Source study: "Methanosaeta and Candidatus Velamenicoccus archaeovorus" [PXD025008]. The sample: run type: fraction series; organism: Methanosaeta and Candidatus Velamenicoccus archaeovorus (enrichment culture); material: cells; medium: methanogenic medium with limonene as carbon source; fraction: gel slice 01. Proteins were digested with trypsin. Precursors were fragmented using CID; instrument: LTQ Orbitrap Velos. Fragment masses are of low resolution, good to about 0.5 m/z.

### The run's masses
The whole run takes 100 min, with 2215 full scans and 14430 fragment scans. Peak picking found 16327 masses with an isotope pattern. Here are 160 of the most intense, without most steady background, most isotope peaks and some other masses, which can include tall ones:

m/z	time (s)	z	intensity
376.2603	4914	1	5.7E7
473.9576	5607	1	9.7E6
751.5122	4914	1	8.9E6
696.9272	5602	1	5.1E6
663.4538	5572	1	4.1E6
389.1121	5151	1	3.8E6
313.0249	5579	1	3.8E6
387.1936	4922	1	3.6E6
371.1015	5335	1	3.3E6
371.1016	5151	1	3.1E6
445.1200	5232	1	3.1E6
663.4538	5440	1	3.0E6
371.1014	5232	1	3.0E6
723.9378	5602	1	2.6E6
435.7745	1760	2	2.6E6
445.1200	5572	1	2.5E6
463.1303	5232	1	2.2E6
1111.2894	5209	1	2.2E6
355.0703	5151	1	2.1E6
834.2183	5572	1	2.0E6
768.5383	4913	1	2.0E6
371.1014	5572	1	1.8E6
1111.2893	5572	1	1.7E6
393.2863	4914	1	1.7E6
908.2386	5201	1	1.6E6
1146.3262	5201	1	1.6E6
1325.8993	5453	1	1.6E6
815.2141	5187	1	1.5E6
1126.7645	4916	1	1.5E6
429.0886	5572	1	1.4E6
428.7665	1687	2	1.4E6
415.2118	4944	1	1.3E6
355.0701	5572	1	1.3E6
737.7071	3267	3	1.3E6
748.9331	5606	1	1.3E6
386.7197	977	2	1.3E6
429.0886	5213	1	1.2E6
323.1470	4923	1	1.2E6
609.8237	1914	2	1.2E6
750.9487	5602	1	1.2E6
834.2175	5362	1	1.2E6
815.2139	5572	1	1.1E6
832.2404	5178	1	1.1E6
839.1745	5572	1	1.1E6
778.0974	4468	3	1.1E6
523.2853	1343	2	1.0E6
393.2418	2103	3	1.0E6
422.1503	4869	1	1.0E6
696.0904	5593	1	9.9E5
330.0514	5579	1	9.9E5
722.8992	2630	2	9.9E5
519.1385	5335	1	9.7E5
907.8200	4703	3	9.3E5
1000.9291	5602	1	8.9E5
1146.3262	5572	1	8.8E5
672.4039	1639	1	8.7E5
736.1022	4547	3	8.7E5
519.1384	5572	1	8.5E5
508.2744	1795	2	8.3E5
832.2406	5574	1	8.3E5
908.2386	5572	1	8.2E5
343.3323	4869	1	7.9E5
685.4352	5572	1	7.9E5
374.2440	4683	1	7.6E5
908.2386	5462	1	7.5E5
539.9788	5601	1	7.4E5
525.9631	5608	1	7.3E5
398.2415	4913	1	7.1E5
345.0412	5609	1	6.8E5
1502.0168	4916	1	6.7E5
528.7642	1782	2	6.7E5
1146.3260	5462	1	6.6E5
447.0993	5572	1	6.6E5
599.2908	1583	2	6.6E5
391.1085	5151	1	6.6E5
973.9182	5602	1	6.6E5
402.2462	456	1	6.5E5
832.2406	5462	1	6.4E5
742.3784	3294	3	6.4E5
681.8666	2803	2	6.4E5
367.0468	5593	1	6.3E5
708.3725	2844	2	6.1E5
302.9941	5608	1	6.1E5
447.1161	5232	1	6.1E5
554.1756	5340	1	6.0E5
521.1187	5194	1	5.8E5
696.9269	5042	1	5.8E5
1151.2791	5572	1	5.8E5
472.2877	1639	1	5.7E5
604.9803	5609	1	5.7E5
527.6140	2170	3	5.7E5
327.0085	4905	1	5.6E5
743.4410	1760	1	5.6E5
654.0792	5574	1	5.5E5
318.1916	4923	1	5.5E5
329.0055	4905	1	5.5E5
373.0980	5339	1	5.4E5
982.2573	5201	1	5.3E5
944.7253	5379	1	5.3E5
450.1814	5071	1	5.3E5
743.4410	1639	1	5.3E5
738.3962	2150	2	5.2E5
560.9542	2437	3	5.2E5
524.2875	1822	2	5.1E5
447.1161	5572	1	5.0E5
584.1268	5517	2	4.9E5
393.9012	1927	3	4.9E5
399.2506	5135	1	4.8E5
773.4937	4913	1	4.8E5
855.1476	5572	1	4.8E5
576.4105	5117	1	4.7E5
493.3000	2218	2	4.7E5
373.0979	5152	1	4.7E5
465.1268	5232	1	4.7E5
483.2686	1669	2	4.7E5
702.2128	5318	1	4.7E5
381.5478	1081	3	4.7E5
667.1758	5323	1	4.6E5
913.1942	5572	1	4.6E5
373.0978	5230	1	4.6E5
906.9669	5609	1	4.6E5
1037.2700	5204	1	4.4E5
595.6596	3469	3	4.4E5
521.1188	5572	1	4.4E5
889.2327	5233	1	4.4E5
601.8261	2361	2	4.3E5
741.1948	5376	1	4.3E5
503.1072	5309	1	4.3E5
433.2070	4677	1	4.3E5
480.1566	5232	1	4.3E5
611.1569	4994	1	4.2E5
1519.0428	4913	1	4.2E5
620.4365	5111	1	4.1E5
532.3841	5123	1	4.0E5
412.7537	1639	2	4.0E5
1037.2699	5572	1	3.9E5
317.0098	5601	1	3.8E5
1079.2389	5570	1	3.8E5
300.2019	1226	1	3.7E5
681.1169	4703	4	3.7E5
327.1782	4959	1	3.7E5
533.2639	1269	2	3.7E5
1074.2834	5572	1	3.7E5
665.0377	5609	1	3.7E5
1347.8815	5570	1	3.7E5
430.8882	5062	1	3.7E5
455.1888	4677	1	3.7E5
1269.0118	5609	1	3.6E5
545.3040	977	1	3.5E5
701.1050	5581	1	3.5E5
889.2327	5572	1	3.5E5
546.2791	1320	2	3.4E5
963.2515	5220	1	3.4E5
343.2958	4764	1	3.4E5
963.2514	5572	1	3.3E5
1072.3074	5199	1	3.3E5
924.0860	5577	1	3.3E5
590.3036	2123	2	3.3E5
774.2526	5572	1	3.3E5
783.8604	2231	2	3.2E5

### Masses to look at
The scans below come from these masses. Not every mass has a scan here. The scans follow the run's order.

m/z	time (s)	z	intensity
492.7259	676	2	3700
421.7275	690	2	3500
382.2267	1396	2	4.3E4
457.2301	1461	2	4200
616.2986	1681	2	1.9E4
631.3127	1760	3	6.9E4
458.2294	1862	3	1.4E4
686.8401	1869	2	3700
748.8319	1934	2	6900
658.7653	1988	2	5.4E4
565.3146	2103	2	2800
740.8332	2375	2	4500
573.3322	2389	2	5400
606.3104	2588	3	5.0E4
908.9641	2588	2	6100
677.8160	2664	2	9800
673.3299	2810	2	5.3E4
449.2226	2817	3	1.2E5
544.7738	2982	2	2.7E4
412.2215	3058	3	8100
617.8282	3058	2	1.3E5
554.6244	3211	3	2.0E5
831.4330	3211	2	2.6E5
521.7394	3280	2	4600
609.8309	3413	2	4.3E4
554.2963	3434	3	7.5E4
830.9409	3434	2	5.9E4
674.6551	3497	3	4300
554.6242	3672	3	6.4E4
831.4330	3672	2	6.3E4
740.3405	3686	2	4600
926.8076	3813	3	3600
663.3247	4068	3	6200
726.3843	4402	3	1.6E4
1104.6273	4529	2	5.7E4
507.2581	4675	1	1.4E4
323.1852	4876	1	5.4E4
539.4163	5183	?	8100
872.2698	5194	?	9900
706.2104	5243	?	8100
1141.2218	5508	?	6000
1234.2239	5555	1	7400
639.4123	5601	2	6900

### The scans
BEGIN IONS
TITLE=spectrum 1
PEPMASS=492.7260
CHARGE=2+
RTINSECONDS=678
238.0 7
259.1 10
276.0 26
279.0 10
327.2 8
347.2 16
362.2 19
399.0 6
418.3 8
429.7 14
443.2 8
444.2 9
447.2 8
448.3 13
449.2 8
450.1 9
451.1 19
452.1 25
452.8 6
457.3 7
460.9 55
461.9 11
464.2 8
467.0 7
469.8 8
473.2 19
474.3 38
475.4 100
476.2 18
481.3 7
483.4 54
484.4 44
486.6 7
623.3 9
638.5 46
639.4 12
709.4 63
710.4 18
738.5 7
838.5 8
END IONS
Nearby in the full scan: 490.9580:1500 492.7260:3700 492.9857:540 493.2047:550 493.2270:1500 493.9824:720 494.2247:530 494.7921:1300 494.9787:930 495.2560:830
Rank 1: M[Oxidation]QAFESQK 90%
Fragment ions:
ion	m/z
b2-NH3	259.1
b2	276.0
b3	347.2
y3	362.2
y4-NH3	474.3
parent-H2O 2+	483.4
b5	623.3
y5	638.5
y5 isotope	639.4
y6	709.4
b7	838.5

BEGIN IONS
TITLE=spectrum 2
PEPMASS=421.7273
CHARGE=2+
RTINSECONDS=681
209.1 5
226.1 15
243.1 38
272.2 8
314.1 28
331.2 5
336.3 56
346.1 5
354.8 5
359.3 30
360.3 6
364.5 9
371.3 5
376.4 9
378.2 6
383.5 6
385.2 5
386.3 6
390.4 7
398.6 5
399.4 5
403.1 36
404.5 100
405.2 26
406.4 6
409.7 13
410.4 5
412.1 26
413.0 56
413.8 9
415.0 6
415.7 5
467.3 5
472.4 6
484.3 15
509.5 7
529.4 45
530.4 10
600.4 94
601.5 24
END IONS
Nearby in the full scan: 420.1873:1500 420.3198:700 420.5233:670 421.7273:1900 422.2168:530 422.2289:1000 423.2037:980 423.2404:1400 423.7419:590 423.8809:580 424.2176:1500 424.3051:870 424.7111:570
Rank 1: NQAGLSPR 99%
Fragment ions:
ion	m/z
b2-NH3	226.1
b2	243.1
y2	272.2
b3	314.1
y3	359.3
y3 isotope	360.3
b4	371.3
parent-H2O 2+	413.0
b5-NH3	467.3
y4	472.4
b5	484.3
y5	529.4
y5 isotope	530.4
y6	600.4
y6 isotope	601.5

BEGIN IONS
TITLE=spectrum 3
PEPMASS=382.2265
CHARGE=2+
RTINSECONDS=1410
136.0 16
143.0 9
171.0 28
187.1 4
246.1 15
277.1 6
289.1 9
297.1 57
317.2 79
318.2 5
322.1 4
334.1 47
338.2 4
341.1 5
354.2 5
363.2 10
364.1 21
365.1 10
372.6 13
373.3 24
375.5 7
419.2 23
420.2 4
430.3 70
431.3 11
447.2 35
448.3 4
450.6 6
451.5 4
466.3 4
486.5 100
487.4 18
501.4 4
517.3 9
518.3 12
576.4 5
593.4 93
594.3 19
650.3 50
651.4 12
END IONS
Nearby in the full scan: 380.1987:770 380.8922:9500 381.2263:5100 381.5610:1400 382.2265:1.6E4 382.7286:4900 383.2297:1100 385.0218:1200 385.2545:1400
Rank 1: LGYLAAR 99%
Fragment ions:
ion	m/z
imm(Y)	136.0
a2	143.0
b2	171.0
y2	246.1
y5 2+	297.1
y3	317.2
b3	334.1
parent-H2O 2+	373.3
a4	419.2
y4	430.3
y4 isotope	431.3
b4	447.2
b4 isotope	448.3
b5	518.3
y5-NH3	576.4
y5	593.4
y5 isotope	594.3
y6	650.3
y6 isotope	651.4

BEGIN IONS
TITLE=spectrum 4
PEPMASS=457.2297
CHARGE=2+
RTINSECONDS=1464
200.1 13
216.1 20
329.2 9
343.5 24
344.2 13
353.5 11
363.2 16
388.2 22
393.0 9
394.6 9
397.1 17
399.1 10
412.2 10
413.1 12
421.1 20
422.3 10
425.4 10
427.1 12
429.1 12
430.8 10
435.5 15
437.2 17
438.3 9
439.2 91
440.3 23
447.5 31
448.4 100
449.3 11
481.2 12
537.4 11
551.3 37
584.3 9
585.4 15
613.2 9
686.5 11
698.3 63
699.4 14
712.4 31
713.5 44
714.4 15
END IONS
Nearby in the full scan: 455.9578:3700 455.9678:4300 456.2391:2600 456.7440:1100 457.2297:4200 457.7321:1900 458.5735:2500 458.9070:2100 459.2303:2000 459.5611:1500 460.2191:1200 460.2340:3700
Rank 1: TNFYVNR 85%
Fragment ions:
ion	m/z
b2	216.1
b3	363.2
y3	388.2
parent-H2O 2+	448.4
y4	551.3
y5	698.3
y5 isotope	699.4

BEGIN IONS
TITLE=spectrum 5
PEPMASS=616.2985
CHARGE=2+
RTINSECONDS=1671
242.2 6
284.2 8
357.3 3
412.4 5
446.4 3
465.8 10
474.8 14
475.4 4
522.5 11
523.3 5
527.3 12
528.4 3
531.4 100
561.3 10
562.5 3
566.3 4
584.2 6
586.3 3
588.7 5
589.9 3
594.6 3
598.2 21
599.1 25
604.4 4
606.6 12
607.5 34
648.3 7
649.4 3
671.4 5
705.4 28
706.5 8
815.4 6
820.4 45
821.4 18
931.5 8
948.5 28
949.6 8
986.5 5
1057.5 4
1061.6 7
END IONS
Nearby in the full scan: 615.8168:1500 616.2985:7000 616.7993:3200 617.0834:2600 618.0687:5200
Rank 1: GILQDGSDEAAR 99%
Fragment ions:
ion	m/z
b3	284.2
b4	412.4
y4	446.4
y9-H2O 2+	465.8
y9 2+	474.8
y10-H2O 2+	522.5
b5	527.3
b5 isotope	528.4
y10 2+	531.4
y5	561.3
y5 isotope	562.5
b6-H2O	566.3
parent-H2O 2+	607.5
y6	648.3
y6 isotope	649.4
b7	671.4
y7	705.4
y7 isotope	706.5
y8	820.4
y8 isotope	821.4
y9-NH3	931.5
y9	948.5
y9 isotope	949.6
b10	986.5
b11	1057.5
y10	1061.6

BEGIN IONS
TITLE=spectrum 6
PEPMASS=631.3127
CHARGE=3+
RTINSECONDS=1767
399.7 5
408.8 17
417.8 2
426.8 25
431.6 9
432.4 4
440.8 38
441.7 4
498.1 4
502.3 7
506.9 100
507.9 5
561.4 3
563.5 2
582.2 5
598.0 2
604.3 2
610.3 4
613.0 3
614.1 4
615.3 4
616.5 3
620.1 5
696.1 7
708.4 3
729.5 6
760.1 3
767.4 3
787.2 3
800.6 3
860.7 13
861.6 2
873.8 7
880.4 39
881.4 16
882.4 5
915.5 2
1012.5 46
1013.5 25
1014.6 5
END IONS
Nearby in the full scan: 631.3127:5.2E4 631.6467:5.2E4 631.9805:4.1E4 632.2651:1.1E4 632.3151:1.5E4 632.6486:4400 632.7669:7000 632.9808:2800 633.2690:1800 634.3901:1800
Rank 1: TAM[Oxidation]KDM[Oxidation]GLPDANIQQVK 99%
Fragment ions:
ion	m/z
b8-H2O 2+	431.6
b8 2+	440.8
y4	502.3
y9 2+	506.9
y10 2+	563.5
b11 2+	582.2
y6	729.5
b7	767.4
y7	800.6
y15 2+	860.7
b8	880.4
b8 isotope	881.4
y8	915.5
y9	1012.5
y9 isotope	1013.5

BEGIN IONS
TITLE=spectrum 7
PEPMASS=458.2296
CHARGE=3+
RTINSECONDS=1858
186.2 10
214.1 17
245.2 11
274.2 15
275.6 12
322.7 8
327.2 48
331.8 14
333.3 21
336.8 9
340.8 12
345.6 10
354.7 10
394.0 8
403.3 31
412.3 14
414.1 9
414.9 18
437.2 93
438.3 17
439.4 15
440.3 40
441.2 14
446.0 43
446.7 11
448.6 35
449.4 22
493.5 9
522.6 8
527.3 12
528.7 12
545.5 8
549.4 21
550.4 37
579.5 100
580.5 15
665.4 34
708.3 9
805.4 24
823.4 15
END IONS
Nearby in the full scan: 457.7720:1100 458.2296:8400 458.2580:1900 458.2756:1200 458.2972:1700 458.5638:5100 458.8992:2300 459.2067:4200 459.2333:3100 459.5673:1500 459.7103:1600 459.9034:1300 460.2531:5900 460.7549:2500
Rank 1: EKGETYDIYVR 99%
Fragment ions:
ion	m/z
y2	274.2
y5 2+	333.3
b6 2+	354.7
b7-H2O 2+	403.3
b7 2+	412.3
y6 2+	414.9
y3	437.2
y3 isotope	438.3
b5-H2O	527.3
y4	550.4
y5	665.4
b6	708.3
b7-H2O	805.4
b7	823.4

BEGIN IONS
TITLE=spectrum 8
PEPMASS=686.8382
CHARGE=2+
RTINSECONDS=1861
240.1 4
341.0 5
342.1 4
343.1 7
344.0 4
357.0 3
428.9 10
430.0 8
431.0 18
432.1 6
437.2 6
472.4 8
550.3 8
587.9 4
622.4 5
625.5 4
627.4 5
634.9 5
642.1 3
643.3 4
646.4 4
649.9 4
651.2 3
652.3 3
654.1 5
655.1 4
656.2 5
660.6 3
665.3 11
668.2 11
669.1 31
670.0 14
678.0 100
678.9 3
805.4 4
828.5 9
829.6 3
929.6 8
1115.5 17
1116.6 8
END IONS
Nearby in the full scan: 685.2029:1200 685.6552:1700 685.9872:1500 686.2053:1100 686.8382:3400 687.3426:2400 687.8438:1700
Same neutral mass as scan 7, in a different charge state and at about the same time. Shared peaks include that scan's y3, y4 and y5.
Rank 1: EKGETYDIYVR 99%
Fragment ions:
ion	m/z
b2-H2O	240.1
y3	437.2
y4	550.3
y10 2+	622.4
y5	665.3
parent-H2O 2+	678.0
b7-H2O	805.4
y6	828.5
y6 isotope	829.6
y7	929.6
y9	1115.5
y9 isotope	1116.6

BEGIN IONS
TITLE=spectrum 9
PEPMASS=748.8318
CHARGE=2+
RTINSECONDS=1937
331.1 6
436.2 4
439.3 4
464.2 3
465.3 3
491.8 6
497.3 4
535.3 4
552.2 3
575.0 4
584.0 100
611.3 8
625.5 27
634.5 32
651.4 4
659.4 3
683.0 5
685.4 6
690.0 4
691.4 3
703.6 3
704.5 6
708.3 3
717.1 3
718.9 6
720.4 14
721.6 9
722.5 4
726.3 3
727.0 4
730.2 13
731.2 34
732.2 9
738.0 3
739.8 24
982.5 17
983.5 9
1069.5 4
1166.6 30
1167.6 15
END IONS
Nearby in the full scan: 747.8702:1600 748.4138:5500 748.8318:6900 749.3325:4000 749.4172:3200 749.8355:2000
Rank 1: DNTPSPGM[Oxidation]ELYEK 98%
Fragment ions:
ion	m/z
b3	331.1
y3	439.3
y8 2+	491.8
b5-H2O	497.3
y4	552.2
y10 2+	584.0
y11-H2O 2+	625.5
y11 2+	634.5
b7-H2O	651.4
y12 2+	691.4
parent-H2O 2+	739.8
y8	982.5
y8 isotope	983.5
y9	1069.5
y10	1166.6
y10 isotope	1167.6

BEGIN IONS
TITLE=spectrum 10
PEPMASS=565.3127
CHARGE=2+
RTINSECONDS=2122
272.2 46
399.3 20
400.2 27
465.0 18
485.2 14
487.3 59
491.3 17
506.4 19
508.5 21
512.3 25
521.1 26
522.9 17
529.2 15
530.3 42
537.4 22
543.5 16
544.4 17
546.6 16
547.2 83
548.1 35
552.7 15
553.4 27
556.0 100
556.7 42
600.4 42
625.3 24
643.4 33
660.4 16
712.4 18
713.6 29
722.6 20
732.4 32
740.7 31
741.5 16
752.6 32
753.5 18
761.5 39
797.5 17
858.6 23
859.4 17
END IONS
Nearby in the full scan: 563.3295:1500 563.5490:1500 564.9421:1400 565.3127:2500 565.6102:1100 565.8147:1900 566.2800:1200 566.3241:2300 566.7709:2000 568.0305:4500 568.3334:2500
Rank 1: TDSILLSQPR 90%
Fragment ions:
ion	m/z
y2	272.2
b4-H2O	399.3
y3	400.2
y4	487.3
b5-H2O	512.3
b5	530.3
parent-H2O 2+	556.0
y5	600.4
b6-H2O	625.3
b6	643.4
b7-H2O	712.4
y6	713.6
b8	858.6

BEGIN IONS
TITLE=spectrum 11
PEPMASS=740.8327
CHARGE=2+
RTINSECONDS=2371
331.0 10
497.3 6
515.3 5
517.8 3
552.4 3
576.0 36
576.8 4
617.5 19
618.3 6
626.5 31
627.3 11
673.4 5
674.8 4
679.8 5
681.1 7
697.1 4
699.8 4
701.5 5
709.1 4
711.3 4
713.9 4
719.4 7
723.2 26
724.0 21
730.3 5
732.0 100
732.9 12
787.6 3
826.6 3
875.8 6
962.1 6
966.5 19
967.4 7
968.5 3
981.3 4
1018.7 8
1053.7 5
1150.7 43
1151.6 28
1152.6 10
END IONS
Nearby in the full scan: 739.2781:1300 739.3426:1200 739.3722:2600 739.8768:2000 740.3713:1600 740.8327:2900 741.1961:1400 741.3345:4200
Relative to scan 9, the neutral mass is about 16.00 Da lighter. Recurring here: scan 9's b3 and y4. Moved by the same mass, divided by the ion's charge: scan 9's y8 to 966.5, y10 to 1150.7, y10 2+ to 576.0, y11 2+ to 626.5.
Rank 1: DNTPSPGMELYEK 99%
Fragment ions:
ion	m/z
b3	331.0
b5-H2O	497.3
b5	515.3
y4	552.4
y10 2+	576.0
y11-H2O 2+	617.5
y11 2+	626.5
parent-H2O 2+	732.0
y8	966.5
y8 isotope	967.4
y10	1150.7
y10 isotope	1151.6

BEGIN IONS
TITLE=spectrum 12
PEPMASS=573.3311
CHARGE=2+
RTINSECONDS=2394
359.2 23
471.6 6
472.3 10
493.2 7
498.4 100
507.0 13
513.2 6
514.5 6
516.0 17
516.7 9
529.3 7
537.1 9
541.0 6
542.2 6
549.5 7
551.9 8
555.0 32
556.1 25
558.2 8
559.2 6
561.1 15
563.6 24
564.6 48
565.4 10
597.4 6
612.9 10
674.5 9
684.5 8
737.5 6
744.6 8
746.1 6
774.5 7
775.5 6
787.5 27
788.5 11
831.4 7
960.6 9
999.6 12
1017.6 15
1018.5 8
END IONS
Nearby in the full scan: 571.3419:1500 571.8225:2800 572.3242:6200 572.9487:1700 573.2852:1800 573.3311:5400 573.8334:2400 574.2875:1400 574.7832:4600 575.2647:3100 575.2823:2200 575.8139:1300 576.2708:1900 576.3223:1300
Rank 1: KGEFIVLPDK 99%
Fragment ions:
ion	m/z
y3	359.2
y4	472.3
b5-NH3	558.2
parent-H2O 2+	564.6
b6	674.5
y6	684.5
b7	787.5
b7 isotope	788.5
y7	831.4
y8	960.6
b9	999.6
y9	1017.6
y9 isotope	1018.5

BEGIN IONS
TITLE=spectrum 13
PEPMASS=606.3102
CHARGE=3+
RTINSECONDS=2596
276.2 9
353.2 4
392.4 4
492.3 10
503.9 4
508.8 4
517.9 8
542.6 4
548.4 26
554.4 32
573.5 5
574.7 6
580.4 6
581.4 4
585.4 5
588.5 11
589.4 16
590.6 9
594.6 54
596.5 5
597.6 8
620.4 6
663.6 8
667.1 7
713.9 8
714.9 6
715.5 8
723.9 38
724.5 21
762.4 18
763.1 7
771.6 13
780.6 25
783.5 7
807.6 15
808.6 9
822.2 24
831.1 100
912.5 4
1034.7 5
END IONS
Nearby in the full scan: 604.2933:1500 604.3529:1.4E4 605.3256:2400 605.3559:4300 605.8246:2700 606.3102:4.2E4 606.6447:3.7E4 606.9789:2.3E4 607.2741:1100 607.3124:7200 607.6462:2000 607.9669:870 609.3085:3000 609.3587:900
Rank 1: GVTINIAHVEYQTDTR 99%
Fragment ions:
ion	m/z
y2	276.2
b4-H2O	353.2
y6 2+	392.4
y4	492.3
b10-H2O 2+	508.8
b10 2+	517.9
y14 3+	554.4
y9 2+	574.7
b6-H2O	580.4
y5	620.4
b12 2+	663.6
y11 2+	667.1
b13 2+	713.9
y12 2+	723.9
b14-H2O 2+	762.4
b14 2+ or y13-H2O 2+	771.6
y13 2+	780.6
y6	783.5
b15 2+ or y14-H2O 2+	822.2
y14 2+	831.1
y7	912.5
b10	1034.7

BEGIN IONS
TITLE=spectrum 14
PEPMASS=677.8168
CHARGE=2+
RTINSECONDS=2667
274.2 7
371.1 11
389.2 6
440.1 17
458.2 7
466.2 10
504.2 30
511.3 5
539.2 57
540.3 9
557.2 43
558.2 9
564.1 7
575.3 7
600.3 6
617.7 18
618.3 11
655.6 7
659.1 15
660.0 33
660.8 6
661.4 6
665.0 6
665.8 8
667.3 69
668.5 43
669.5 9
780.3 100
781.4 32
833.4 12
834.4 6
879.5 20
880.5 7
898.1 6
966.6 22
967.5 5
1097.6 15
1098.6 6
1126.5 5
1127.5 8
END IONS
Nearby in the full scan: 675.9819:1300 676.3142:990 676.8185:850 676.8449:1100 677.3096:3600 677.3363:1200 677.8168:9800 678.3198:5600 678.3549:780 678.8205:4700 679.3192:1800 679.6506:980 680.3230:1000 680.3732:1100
Rank 1: EQMSVLYDDVR 99%
Fragment ions:
ion	m/z
y2	274.2
b3-H2O	371.1
y7 2+	440.1
b4-H2O	458.2
y4	504.2
b5-H2O	557.2
b5	575.3
y5	667.3
y6	780.3
y6 isotope	781.4
b7-H2O	833.4
y7	879.5
y7 isotope	880.5
y8	966.6
y8 isotope	967.5
y9	1097.6
y9 isotope	1098.6

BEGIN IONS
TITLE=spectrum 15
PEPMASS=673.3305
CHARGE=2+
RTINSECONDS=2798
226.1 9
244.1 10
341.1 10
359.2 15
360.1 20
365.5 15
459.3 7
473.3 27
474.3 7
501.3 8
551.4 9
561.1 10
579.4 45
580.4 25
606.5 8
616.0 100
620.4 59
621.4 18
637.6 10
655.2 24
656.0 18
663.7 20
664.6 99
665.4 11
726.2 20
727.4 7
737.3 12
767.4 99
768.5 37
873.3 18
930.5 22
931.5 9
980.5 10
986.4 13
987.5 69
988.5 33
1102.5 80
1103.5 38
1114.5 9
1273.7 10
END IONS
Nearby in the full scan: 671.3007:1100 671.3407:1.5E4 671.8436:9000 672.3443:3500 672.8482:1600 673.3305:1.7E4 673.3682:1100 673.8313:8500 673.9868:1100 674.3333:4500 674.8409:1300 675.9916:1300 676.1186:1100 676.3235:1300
Rank 1: DKDGYFFIQGR 99%
Fragment ions:
ion	m/z
b2-H2O	226.1
b2	244.1
b3-H2O	341.1
b3	359.2
y3	360.1
y4	473.3
y4 isotope	474.3
y10 2+	616.0
y5	620.4
y5 isotope	621.4
parent-H2O 2+	664.6
b6	726.2
b6 isotope	727.4
y6	767.4
y6 isotope	768.5
b7	873.3
y7	930.5
y7 isotope	931.5
b8	986.4
y8	987.5
y8 isotope	988.5
y9	1102.5
y9 isotope	1103.5
b9	1114.5

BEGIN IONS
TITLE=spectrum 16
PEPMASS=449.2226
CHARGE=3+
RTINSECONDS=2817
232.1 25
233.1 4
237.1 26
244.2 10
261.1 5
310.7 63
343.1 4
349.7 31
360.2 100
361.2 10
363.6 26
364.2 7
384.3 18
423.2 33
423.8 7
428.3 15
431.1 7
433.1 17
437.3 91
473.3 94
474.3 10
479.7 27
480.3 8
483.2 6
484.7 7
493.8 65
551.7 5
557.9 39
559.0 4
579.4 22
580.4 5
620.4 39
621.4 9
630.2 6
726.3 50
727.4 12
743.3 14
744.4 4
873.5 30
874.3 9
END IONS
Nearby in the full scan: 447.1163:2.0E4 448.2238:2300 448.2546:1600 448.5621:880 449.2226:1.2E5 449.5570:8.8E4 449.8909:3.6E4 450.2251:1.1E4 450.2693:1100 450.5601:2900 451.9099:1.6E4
The same neutral mass as scan 15, at another charge and at about the same time. The peaks in common include that scan's b2, b6, b7, y3, y4 and y5.
Rank 1: DKDGYFFIQGR 99%
Fragment ions:
ion	m/z
y2	232.1
y4 2+	237.1
b2	244.2
y5 2+	310.7
y3	360.2
y3 isotope	361.2
b6 2+	363.6
y6 2+	384.3
b7-H2O 2+	428.3
b7 2+	437.3
y4	473.3
y4 isotope	474.3
b8-H2O 2+	484.7
b8 2+	493.8
y9 2+	551.7
b9 2+	557.9
y5	620.4
y5 isotope	621.4
b6	726.3
b6 isotope	727.4
b7	873.5
b7 isotope	874.3

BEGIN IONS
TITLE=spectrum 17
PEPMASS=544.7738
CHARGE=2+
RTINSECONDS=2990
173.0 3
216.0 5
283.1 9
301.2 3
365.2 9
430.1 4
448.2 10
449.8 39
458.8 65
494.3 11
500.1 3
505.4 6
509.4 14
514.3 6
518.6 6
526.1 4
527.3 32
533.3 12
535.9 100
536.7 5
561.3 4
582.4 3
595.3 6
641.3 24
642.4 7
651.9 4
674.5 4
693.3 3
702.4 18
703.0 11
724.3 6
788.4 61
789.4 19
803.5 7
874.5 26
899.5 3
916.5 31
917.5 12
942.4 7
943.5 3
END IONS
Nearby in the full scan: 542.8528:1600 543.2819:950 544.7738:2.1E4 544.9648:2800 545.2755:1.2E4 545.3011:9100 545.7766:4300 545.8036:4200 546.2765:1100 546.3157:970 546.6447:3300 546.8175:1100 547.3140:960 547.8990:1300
Rank 1: ATQFFEFAK 99%
Fragment ions:
ion	m/z
b2	173.0
b3-H2O	283.1
b3	301.2
y3	365.2
b4-H2O	430.1
b4	448.2
y7-H2O 2+	449.8
y7 2+	458.8
y4	494.3
y8 2+	509.4
parent-H2O 2+	535.9
b5	595.3
y5	641.3
y5 isotope	642.4
b6	724.3
y6	788.4
y6 isotope	789.4
y7-NH3	899.5
y7	916.5
y7 isotope	917.5
b8	942.4
b8 isotope	943.5

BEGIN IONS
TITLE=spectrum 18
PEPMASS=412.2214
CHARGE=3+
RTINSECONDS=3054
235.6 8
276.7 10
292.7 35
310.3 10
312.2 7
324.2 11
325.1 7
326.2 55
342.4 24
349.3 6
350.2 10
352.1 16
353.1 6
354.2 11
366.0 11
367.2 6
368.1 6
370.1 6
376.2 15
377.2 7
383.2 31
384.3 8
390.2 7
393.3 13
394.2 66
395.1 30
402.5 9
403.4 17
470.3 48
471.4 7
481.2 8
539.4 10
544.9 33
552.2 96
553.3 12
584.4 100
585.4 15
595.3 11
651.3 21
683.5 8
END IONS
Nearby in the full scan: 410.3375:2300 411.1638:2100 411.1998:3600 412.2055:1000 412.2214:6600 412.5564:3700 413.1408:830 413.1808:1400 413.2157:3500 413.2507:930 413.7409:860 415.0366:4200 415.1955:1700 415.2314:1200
Rank 1: M[Oxidation]DAFAVNPLIK 90%
Fragment ions:
ion	m/z
y4 2+	235.6
b5 2+	276.7
y5 2+	292.7
b6 2+	326.2
y6 2+	342.4
b7 2+	383.2
y4	470.3
y4 isotope	471.4
b4	481.2
b5	552.2
b5 isotope	553.3
y5	584.4
y5 isotope	585.4
b6	651.3
y6	683.5

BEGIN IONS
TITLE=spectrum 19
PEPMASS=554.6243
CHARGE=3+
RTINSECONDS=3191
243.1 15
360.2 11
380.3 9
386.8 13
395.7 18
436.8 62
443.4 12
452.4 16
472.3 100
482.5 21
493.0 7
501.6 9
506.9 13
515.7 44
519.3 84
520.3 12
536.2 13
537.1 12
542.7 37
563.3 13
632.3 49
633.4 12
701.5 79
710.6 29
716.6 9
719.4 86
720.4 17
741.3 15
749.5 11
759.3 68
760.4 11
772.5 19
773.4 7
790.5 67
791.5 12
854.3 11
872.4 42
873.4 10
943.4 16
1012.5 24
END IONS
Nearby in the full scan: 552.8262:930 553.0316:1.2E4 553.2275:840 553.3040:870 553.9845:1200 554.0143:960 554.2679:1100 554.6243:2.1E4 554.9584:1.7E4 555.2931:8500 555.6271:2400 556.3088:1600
Rank 1: LEGSVDSAIASLN[Deamidated]GSIK 85%
Fragment ions:
ion	m/z
b2	243.1
y7 2+	360.2
b8 2+	380.3
y8-H2O 2+	386.8
y8 2+	395.7
b9 2+	436.8
y9-H2O 2+	443.4
y9 2+	452.4
b10 2+	472.3
b11-H2O 2+	506.9
b11 2+	515.7
y5	519.3
y5 isotope	520.3
b12-H2O 2+	563.3
y6	632.3
y6 isotope	633.4
y15 2+	710.6
y7	719.4
y7 isotope	720.4
b8-H2O	741.3
b16-H2O 2+	749.5
b8	759.3
b8 isotope	760.4
y8-H2O	772.5
y8	790.5
y8 isotope	791.5
b9	872.4
b9 isotope	873.4
b10	943.4
b11-H2O	1012.5

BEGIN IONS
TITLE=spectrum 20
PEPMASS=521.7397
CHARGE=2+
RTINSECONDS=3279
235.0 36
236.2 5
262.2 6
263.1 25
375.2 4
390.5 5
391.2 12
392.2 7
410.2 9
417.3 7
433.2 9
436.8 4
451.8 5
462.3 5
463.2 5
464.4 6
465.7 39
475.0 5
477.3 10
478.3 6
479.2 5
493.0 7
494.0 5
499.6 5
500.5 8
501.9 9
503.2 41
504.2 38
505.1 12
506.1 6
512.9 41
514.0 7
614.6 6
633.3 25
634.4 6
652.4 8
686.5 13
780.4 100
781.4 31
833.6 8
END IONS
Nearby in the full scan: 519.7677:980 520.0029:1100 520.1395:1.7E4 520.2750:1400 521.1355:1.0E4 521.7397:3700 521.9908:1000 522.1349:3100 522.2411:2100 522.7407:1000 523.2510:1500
Rank 1: DFFEIEDK 99%
Fragment ions:
ion	m/z
a2	235.0
y2	262.2
b2	263.1
y3	391.2
b3	410.2
y7 2+	464.4
parent-H2O 2+	512.9
y5	633.3
b5	652.4
y6	780.4

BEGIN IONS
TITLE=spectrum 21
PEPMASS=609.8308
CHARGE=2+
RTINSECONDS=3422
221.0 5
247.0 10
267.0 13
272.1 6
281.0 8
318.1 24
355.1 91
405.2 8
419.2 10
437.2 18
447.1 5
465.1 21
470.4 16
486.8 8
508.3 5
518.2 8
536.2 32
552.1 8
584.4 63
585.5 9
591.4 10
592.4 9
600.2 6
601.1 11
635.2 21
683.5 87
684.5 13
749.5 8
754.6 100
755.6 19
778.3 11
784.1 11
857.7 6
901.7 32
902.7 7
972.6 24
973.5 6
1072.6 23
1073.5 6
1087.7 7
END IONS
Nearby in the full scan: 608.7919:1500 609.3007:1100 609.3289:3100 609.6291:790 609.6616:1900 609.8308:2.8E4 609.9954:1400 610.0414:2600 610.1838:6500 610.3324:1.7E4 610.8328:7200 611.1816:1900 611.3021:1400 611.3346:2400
Relative to scan 18, this peptide measures about 16.00 Da lighter. Recurring here: that scan's y4, y5 and y6. Moved by the same mass: that scan's b4 to 465.1, b5 to 536.2, b6 to 635.2.
Rank 1: MDAFAVNPLIK 99%
Fragment ions:
ion	m/z
b2	247.0
b3	318.1
a4	437.2
b4-H2O	447.1
b4	465.1
y4	470.4
y9 2+	486.8
a5	508.3
b5-H2O	518.2
b5	536.2
y5	584.4
y5 isotope	585.5
parent-H2O 2+	601.1
b6	635.2
y6	683.5
y6 isotope	684.5
y7	754.6
y7 isotope	755.6
y8	901.7
y8 isotope	902.7
y9	972.6
y9 isotope	973.5
b10	1072.6
b10 isotope	1073.5
y10	1087.7

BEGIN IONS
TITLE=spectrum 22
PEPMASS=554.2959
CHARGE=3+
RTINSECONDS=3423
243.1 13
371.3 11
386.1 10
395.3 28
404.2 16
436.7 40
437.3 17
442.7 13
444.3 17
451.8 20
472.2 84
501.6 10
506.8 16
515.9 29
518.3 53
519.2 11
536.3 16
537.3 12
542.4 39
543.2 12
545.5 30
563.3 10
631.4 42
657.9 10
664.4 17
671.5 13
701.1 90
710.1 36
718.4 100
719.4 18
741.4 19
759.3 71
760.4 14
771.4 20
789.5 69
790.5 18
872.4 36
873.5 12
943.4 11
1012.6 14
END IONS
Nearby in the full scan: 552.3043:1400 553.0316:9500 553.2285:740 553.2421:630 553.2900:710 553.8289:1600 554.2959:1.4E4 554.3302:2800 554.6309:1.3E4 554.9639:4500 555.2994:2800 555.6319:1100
Compared with scan 19, this peptide measures about 0.99 Da lighter. The peaks in common include that scan's b8, b9, b9 2+, b10, b10 2+, b11 2+, y8 2+ and y15 2+.
Rank 1: LEGSVDSAIASLNGSIK 90%
Fragment ions:
ion	m/z
b2	243.1
b8-H2O 2+	371.3
y8 2+	395.3
y4	404.2
b9 2+	436.7
y9 2+	451.8
b10 2+	472.2
b11-H2O 2+	506.8
b11 2+	515.9
y5	518.3
y5 isotope	519.2
b12-H2O 2+	563.3
y6	631.4
b14 2+	657.9
b15 2+ or y15-H2O 2+	701.1
y15 2+	710.1
y7	718.4
y7 isotope	719.4
b8-H2O	741.4
b8	759.3
b8 isotope	760.4
y8-H2O	771.4
y8	789.5
y8 isotope	790.5
b9	872.4
b9 isotope	873.5
b10	943.4

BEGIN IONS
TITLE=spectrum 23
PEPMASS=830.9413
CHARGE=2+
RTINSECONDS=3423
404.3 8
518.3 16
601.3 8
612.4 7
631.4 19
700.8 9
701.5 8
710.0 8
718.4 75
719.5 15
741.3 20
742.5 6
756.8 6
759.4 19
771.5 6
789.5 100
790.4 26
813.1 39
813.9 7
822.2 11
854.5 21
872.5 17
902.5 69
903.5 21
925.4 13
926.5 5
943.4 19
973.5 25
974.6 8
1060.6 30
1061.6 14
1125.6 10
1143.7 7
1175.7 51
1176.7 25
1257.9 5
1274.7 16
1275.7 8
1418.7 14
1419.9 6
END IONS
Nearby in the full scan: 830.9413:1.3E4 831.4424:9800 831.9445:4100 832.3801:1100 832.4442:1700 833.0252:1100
The same neutral mass as scan 22, in a different charge state and at about the same time. The peaks in common include that scan's b9, b10, y4, y5, y6, y7, y8 and y15 2+.
Rank 1: LEGSVDSAIASLNGSIK 99%
Fragment ions:
ion	m/z
y4	404.3
y5	518.3
b6	601.3
y6	631.4
y15-H2O 2+	700.8
y15 2+	710.0
y7	718.4
y7 isotope	719.5
b8-H2O	741.3
b8-H2O isotope	742.5
b8	759.4
y8-H2O	771.5
y8	789.5
y8 isotope	790.4
parent-H2O 2+	822.2
b9-H2O	854.5
b9	872.5
y9	902.5
y9 isotope	903.5
b10-H2O	925.4
b10-H2O isotope	926.5
b10	943.4
y10	973.5
y10 isotope	974.6
y11	1060.6
y11 isotope	1061.6
b12-H2O	1125.6
b12	1143.7
y12	1175.7
y12 isotope	1176.7
y13	1274.7
y13 isotope	1275.7
y15	1418.7
y15 isotope	1419.9

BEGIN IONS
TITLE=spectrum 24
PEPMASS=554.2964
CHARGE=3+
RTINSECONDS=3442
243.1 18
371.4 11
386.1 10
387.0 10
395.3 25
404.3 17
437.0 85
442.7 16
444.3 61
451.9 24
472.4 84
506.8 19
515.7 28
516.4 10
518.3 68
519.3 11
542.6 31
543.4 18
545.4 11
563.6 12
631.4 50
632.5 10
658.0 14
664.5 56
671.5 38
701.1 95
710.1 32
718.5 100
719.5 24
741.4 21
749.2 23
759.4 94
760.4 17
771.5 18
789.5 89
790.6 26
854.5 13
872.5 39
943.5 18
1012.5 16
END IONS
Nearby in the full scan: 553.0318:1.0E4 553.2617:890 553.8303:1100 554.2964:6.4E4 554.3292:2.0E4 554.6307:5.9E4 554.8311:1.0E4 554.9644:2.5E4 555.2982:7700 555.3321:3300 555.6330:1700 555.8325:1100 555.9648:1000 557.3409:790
Same neutral mass as scan 23, at another charge and at about the same time. Shared peaks include that scan's b9, b10, y4, y5, y6, y7, y8 and y15 2+.
Rank 1: LEGSVDSAIASLNGSIK 99%
Fragment ions:
ion	m/z
b2	243.1
b8-H2O 2+	371.4
y8 2+	395.3
y4	404.3
b9 2+	437.0
y9 2+	451.9
b10 2+	472.4
b11-H2O 2+	506.8
b11 2+	515.7
y5	518.3
y5 isotope	519.3
y6	631.4
y6 isotope	632.5
b14 2+	658.0
b15 2+ or y15-H2O 2+	701.1
y15 2+	710.1
y7	718.5
y7 isotope	719.5
b8	759.4
b8 isotope	760.4
y8-H2O	771.5
y8	789.5
y8 isotope	790.6
b9	872.5
b10	943.5
b11-H2O	1012.5

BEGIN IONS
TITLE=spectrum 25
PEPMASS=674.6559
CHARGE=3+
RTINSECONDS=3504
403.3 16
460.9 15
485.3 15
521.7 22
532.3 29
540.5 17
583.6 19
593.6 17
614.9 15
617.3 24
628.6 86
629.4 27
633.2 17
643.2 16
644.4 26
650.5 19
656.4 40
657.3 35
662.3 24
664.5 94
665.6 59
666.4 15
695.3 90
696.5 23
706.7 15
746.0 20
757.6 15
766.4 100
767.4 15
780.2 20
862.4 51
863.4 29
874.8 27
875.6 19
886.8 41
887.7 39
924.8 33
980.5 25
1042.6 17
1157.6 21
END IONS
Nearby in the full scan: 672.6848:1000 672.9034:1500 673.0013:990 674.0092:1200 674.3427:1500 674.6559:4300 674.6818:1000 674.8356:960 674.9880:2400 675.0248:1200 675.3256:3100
Rank 1: NWNTQIEGVDVAYEEVR 99%
Fragment ions:
ion	m/z
y3	403.3
b9 2+	521.7
y4	532.3
y9 2+	540.5
b11 2+	628.6
y11 2+	633.2
b5	644.4
b12 2+	664.5
y5	695.3
y5 isotope	696.5
b13 2+	746.0
y6	766.4
y6 isotope	767.4
b15 2+	874.8
b16 2+	924.8
y8	980.5
b9	1042.6
b10	1157.6

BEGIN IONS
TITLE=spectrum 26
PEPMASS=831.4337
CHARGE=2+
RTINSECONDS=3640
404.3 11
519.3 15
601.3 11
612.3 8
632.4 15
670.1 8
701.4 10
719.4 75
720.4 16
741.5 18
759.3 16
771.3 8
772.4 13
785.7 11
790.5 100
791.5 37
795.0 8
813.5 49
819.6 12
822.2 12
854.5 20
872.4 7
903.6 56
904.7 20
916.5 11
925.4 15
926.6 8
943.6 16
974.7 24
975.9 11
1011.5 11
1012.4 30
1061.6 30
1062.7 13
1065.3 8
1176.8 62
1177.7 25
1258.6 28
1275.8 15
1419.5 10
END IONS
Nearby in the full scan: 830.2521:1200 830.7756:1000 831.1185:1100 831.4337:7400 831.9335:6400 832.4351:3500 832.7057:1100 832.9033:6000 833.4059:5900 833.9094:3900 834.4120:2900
The same neutral mass as scan 19, in a different charge state, but 7 min later. The peaks in common include scan 19's b8, b9, b10, y5, y6, y7 and y8.
Rank 1: LEGSVDSAIASLN[Deamidated]GSIK 98%
Fragment ions:
ion	m/z
y4	404.3
y5	519.3
b6	601.3
y6	632.4
y7-H2O or y15-H2O 2+	701.4
y7	719.4
y7 isotope	720.4
b8-H2O	741.5
b8	759.3
y8-H2O	772.4
y8	790.5
y8 isotope	791.5
b9-H2O	854.5
b9	872.4
y9	903.6
y9 isotope	904.7
b10-H2O	925.4
b10-H2O isotope	926.6
b10	943.6
y10	974.7
y10 isotope	975.9
b11-H2O	1012.4
y11	1061.6
y11 isotope	1062.7
y12	1176.8
y12 isotope	1177.7
b13	1258.6
y13	1275.8

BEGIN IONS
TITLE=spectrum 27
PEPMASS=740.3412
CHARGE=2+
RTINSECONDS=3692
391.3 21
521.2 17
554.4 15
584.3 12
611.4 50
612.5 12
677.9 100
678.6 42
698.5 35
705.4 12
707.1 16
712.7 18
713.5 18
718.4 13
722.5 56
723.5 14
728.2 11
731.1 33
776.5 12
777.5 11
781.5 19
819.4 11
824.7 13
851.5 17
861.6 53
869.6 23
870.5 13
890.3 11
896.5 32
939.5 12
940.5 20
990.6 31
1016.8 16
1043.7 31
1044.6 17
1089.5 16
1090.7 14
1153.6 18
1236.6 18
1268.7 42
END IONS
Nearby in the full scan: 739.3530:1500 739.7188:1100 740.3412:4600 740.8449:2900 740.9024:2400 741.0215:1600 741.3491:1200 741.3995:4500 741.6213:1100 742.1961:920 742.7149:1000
Rank 1: ASDYFDGIGYFPK 99%
Fragment ions:
ion	m/z
y3	391.3
y4	554.4
b5	584.3
y5	611.4
y5 isotope	612.5
parent-H2O 2+	731.1
y7	781.5
b8-H2O	851.5
b8	869.6
b8 isotope	870.5
y8	896.5
y9	1043.7
y9 isotope	1044.6
b10	1089.5
b11	1236.6

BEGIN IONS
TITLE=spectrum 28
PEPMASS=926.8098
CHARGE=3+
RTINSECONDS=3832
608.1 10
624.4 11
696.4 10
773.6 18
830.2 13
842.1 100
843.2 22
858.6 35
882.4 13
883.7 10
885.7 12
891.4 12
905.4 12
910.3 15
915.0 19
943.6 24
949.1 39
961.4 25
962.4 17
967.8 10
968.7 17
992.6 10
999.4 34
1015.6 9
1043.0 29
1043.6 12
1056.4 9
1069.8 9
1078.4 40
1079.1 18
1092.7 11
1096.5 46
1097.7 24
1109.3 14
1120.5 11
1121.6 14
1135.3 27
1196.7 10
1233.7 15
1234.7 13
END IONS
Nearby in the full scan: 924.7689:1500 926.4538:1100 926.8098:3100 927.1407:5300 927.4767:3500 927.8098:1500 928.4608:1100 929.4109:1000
Rank 1: EAFYIASTGRPGPVVIDFPSDVQNAK 90%
Fragment ions:
ion	m/z
b5	624.4
b15 2+	773.6
b16 2+	830.2
y16 2+	842.1
y8	858.6
b18 2+	961.4
y19 2+	999.4
y20 2+	1043.0
y21 2+	1078.4
b10	1096.5
b10 isotope	1097.7
y10	1120.5
y11	1233.7
y11 isotope	1234.7

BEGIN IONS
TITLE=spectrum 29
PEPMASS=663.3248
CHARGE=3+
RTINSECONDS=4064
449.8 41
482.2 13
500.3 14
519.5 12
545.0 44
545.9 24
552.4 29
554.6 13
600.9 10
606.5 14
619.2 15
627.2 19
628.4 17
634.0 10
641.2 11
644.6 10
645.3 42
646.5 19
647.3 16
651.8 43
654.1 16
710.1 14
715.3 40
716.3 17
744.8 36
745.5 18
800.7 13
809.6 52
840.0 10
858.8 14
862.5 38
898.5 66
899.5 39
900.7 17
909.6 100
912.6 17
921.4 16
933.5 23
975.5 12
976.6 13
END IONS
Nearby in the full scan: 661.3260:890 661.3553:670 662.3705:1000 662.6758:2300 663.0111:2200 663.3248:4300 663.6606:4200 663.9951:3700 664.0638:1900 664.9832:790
Rank 1: GITVEPSEIEAFYNQYK 99%
Fragment ions:
ion	m/z
b5	500.3
b10-H2O 2+	519.5
y4	552.4
b13-H2O 2+	710.1
y5	715.3
y5 isotope	716.3
y12 2+	744.8
y13 2+	809.6
b15 2+	840.0
y14 2+	858.8
y6	862.5
y15 2+	909.6
b16-H2O 2+	912.6
b16 2+	921.4
y7	933.5

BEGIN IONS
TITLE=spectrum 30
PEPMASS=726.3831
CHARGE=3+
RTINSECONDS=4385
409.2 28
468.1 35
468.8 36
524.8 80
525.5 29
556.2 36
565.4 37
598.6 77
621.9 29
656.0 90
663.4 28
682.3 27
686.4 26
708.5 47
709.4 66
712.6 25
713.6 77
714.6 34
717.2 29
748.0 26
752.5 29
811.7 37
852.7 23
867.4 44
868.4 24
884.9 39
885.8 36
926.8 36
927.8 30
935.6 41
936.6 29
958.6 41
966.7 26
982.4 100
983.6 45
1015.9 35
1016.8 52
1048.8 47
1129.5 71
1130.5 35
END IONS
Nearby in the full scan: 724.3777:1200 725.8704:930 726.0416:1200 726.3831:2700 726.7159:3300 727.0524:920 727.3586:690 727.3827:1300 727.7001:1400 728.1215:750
Rank 1: RPLLVVGAELFDDPVM[Oxidation]FDK 99%
Fragment ions:
ion	m/z
y3	409.2
b9 2+	468.8
b10 2+	524.8
y4	556.2
y9 2+	565.4
b11 2+	598.6
y10 2+	621.9
b12 2+	656.0
y11 2+	686.4
b13 2+	713.6
y6	752.5
b15 2+	811.7
y7	867.4
y7 isotope	868.4
b16 2+	884.9
b9	935.6
b9 isotope	936.6
b17 2+	958.6
y8	982.4
y8 isotope	983.6
b18 2+	1015.9
b10	1048.8
y9	1129.5
y9 isotope	1130.5

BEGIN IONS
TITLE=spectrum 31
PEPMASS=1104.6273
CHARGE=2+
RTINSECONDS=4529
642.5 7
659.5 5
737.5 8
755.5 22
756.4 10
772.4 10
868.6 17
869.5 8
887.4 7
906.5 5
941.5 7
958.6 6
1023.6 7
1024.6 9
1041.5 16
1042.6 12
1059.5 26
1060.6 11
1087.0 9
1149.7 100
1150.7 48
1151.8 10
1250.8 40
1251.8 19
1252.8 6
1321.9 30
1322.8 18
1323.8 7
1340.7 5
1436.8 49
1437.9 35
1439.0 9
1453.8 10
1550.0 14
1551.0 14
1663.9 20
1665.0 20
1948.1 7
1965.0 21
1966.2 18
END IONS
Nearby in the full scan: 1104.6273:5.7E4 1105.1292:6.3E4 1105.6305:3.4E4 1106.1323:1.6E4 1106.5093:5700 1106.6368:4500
Rank 1: SSSGLLNLDATPAIIGEVLLPK 90%
Fragment ions:
ion	m/z
b7-NH3	642.5
b7	659.5
y7-H2O	737.5
y7 or b8-NH3	755.5
b8	772.4
y8	868.6
b9	887.4
b10-NH3	941.5
b10	958.6
b11-H2O	1041.5
b11-H2O isotope	1042.6
b11	1059.5
b11 isotope	1060.6
y11	1149.7
y11 isotope	1150.7
y12	1250.8
y12 isotope	1251.8
y13	1321.9
y13 isotope	1322.8
b14	1340.7
y14	1436.8
y14 isotope	1437.9
b15	1453.8
y15	1550.0
y15 isotope	1551.0
y16	1663.9
y16 isotope	1665.0
b20-NH3	1948.1
b20	1965.0
b20 isotope	1966.2

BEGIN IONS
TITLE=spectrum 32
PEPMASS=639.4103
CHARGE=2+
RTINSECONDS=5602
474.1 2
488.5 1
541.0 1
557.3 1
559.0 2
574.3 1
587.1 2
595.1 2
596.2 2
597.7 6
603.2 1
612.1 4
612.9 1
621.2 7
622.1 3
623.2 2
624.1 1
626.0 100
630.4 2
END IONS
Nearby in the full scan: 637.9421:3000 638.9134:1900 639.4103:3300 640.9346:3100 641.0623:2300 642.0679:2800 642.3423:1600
Rank 1: no reliable match

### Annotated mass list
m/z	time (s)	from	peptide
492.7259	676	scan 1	M[Oxidation]QAFESQK
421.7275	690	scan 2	NQAGLSPR
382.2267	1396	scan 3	LGYLAAR
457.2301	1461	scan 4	TNFYVNR
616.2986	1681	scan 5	GILQDGSDEAAR
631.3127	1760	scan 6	TAM[Oxidation]KDM[Oxidation]GLPDANIQQVK
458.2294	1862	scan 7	EKGETYDIYVR
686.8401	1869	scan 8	EKGETYDIYVR
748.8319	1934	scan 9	DNTPSPGM[Oxidation]ELYEK
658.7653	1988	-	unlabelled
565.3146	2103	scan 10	TDSILLSQPR
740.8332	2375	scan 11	DNTPSPGMELYEK
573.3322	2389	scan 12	KGEFIVLPDK
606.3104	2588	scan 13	GVTINIAHVEYQTDTR
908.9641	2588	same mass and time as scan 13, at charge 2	GVTINIAHVEYQTDTR
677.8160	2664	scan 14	EQMSVLYDDVR
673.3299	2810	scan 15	DKDGYFFIQGR
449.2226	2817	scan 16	DKDGYFFIQGR
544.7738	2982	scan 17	ATQFFEFAK
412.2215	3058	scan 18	M[Oxidation]DAFAVNPLIK
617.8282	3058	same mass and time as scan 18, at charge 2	M[Oxidation]DAFAVNPLIK
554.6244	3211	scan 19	LEGSVDSAIASLN[Deamidated]GSIK
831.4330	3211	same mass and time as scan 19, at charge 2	LEGSVDSAIASLN[Deamidated]GSIK
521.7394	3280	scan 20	DFFEIEDK
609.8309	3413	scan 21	MDAFAVNPLIK
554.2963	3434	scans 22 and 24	LEGSVDSAIASLNGSIK
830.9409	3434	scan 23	LEGSVDSAIASLNGSIK
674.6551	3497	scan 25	NWNTQIEGVDVAYEEVR
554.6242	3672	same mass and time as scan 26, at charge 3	LEGSVDSAIASLN[Deamidated]GSIK
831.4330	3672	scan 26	LEGSVDSAIASLN[Deamidated]GSIK
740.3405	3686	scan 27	ASDYFDGIGYFPK
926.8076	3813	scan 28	EAFYIASTGRPGPVVIDFPSDVQNAK
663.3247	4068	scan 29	GITVEPSEIEAFYNQYK
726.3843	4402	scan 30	RPLLVVGAELFDDPVM[Oxidation]FDK
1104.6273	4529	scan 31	SSSGLLNLDATPAIIGEVLLPK
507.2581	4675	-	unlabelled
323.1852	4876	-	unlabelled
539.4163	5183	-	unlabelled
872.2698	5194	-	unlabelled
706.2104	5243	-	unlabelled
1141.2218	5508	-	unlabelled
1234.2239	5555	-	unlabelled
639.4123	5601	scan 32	unlabelled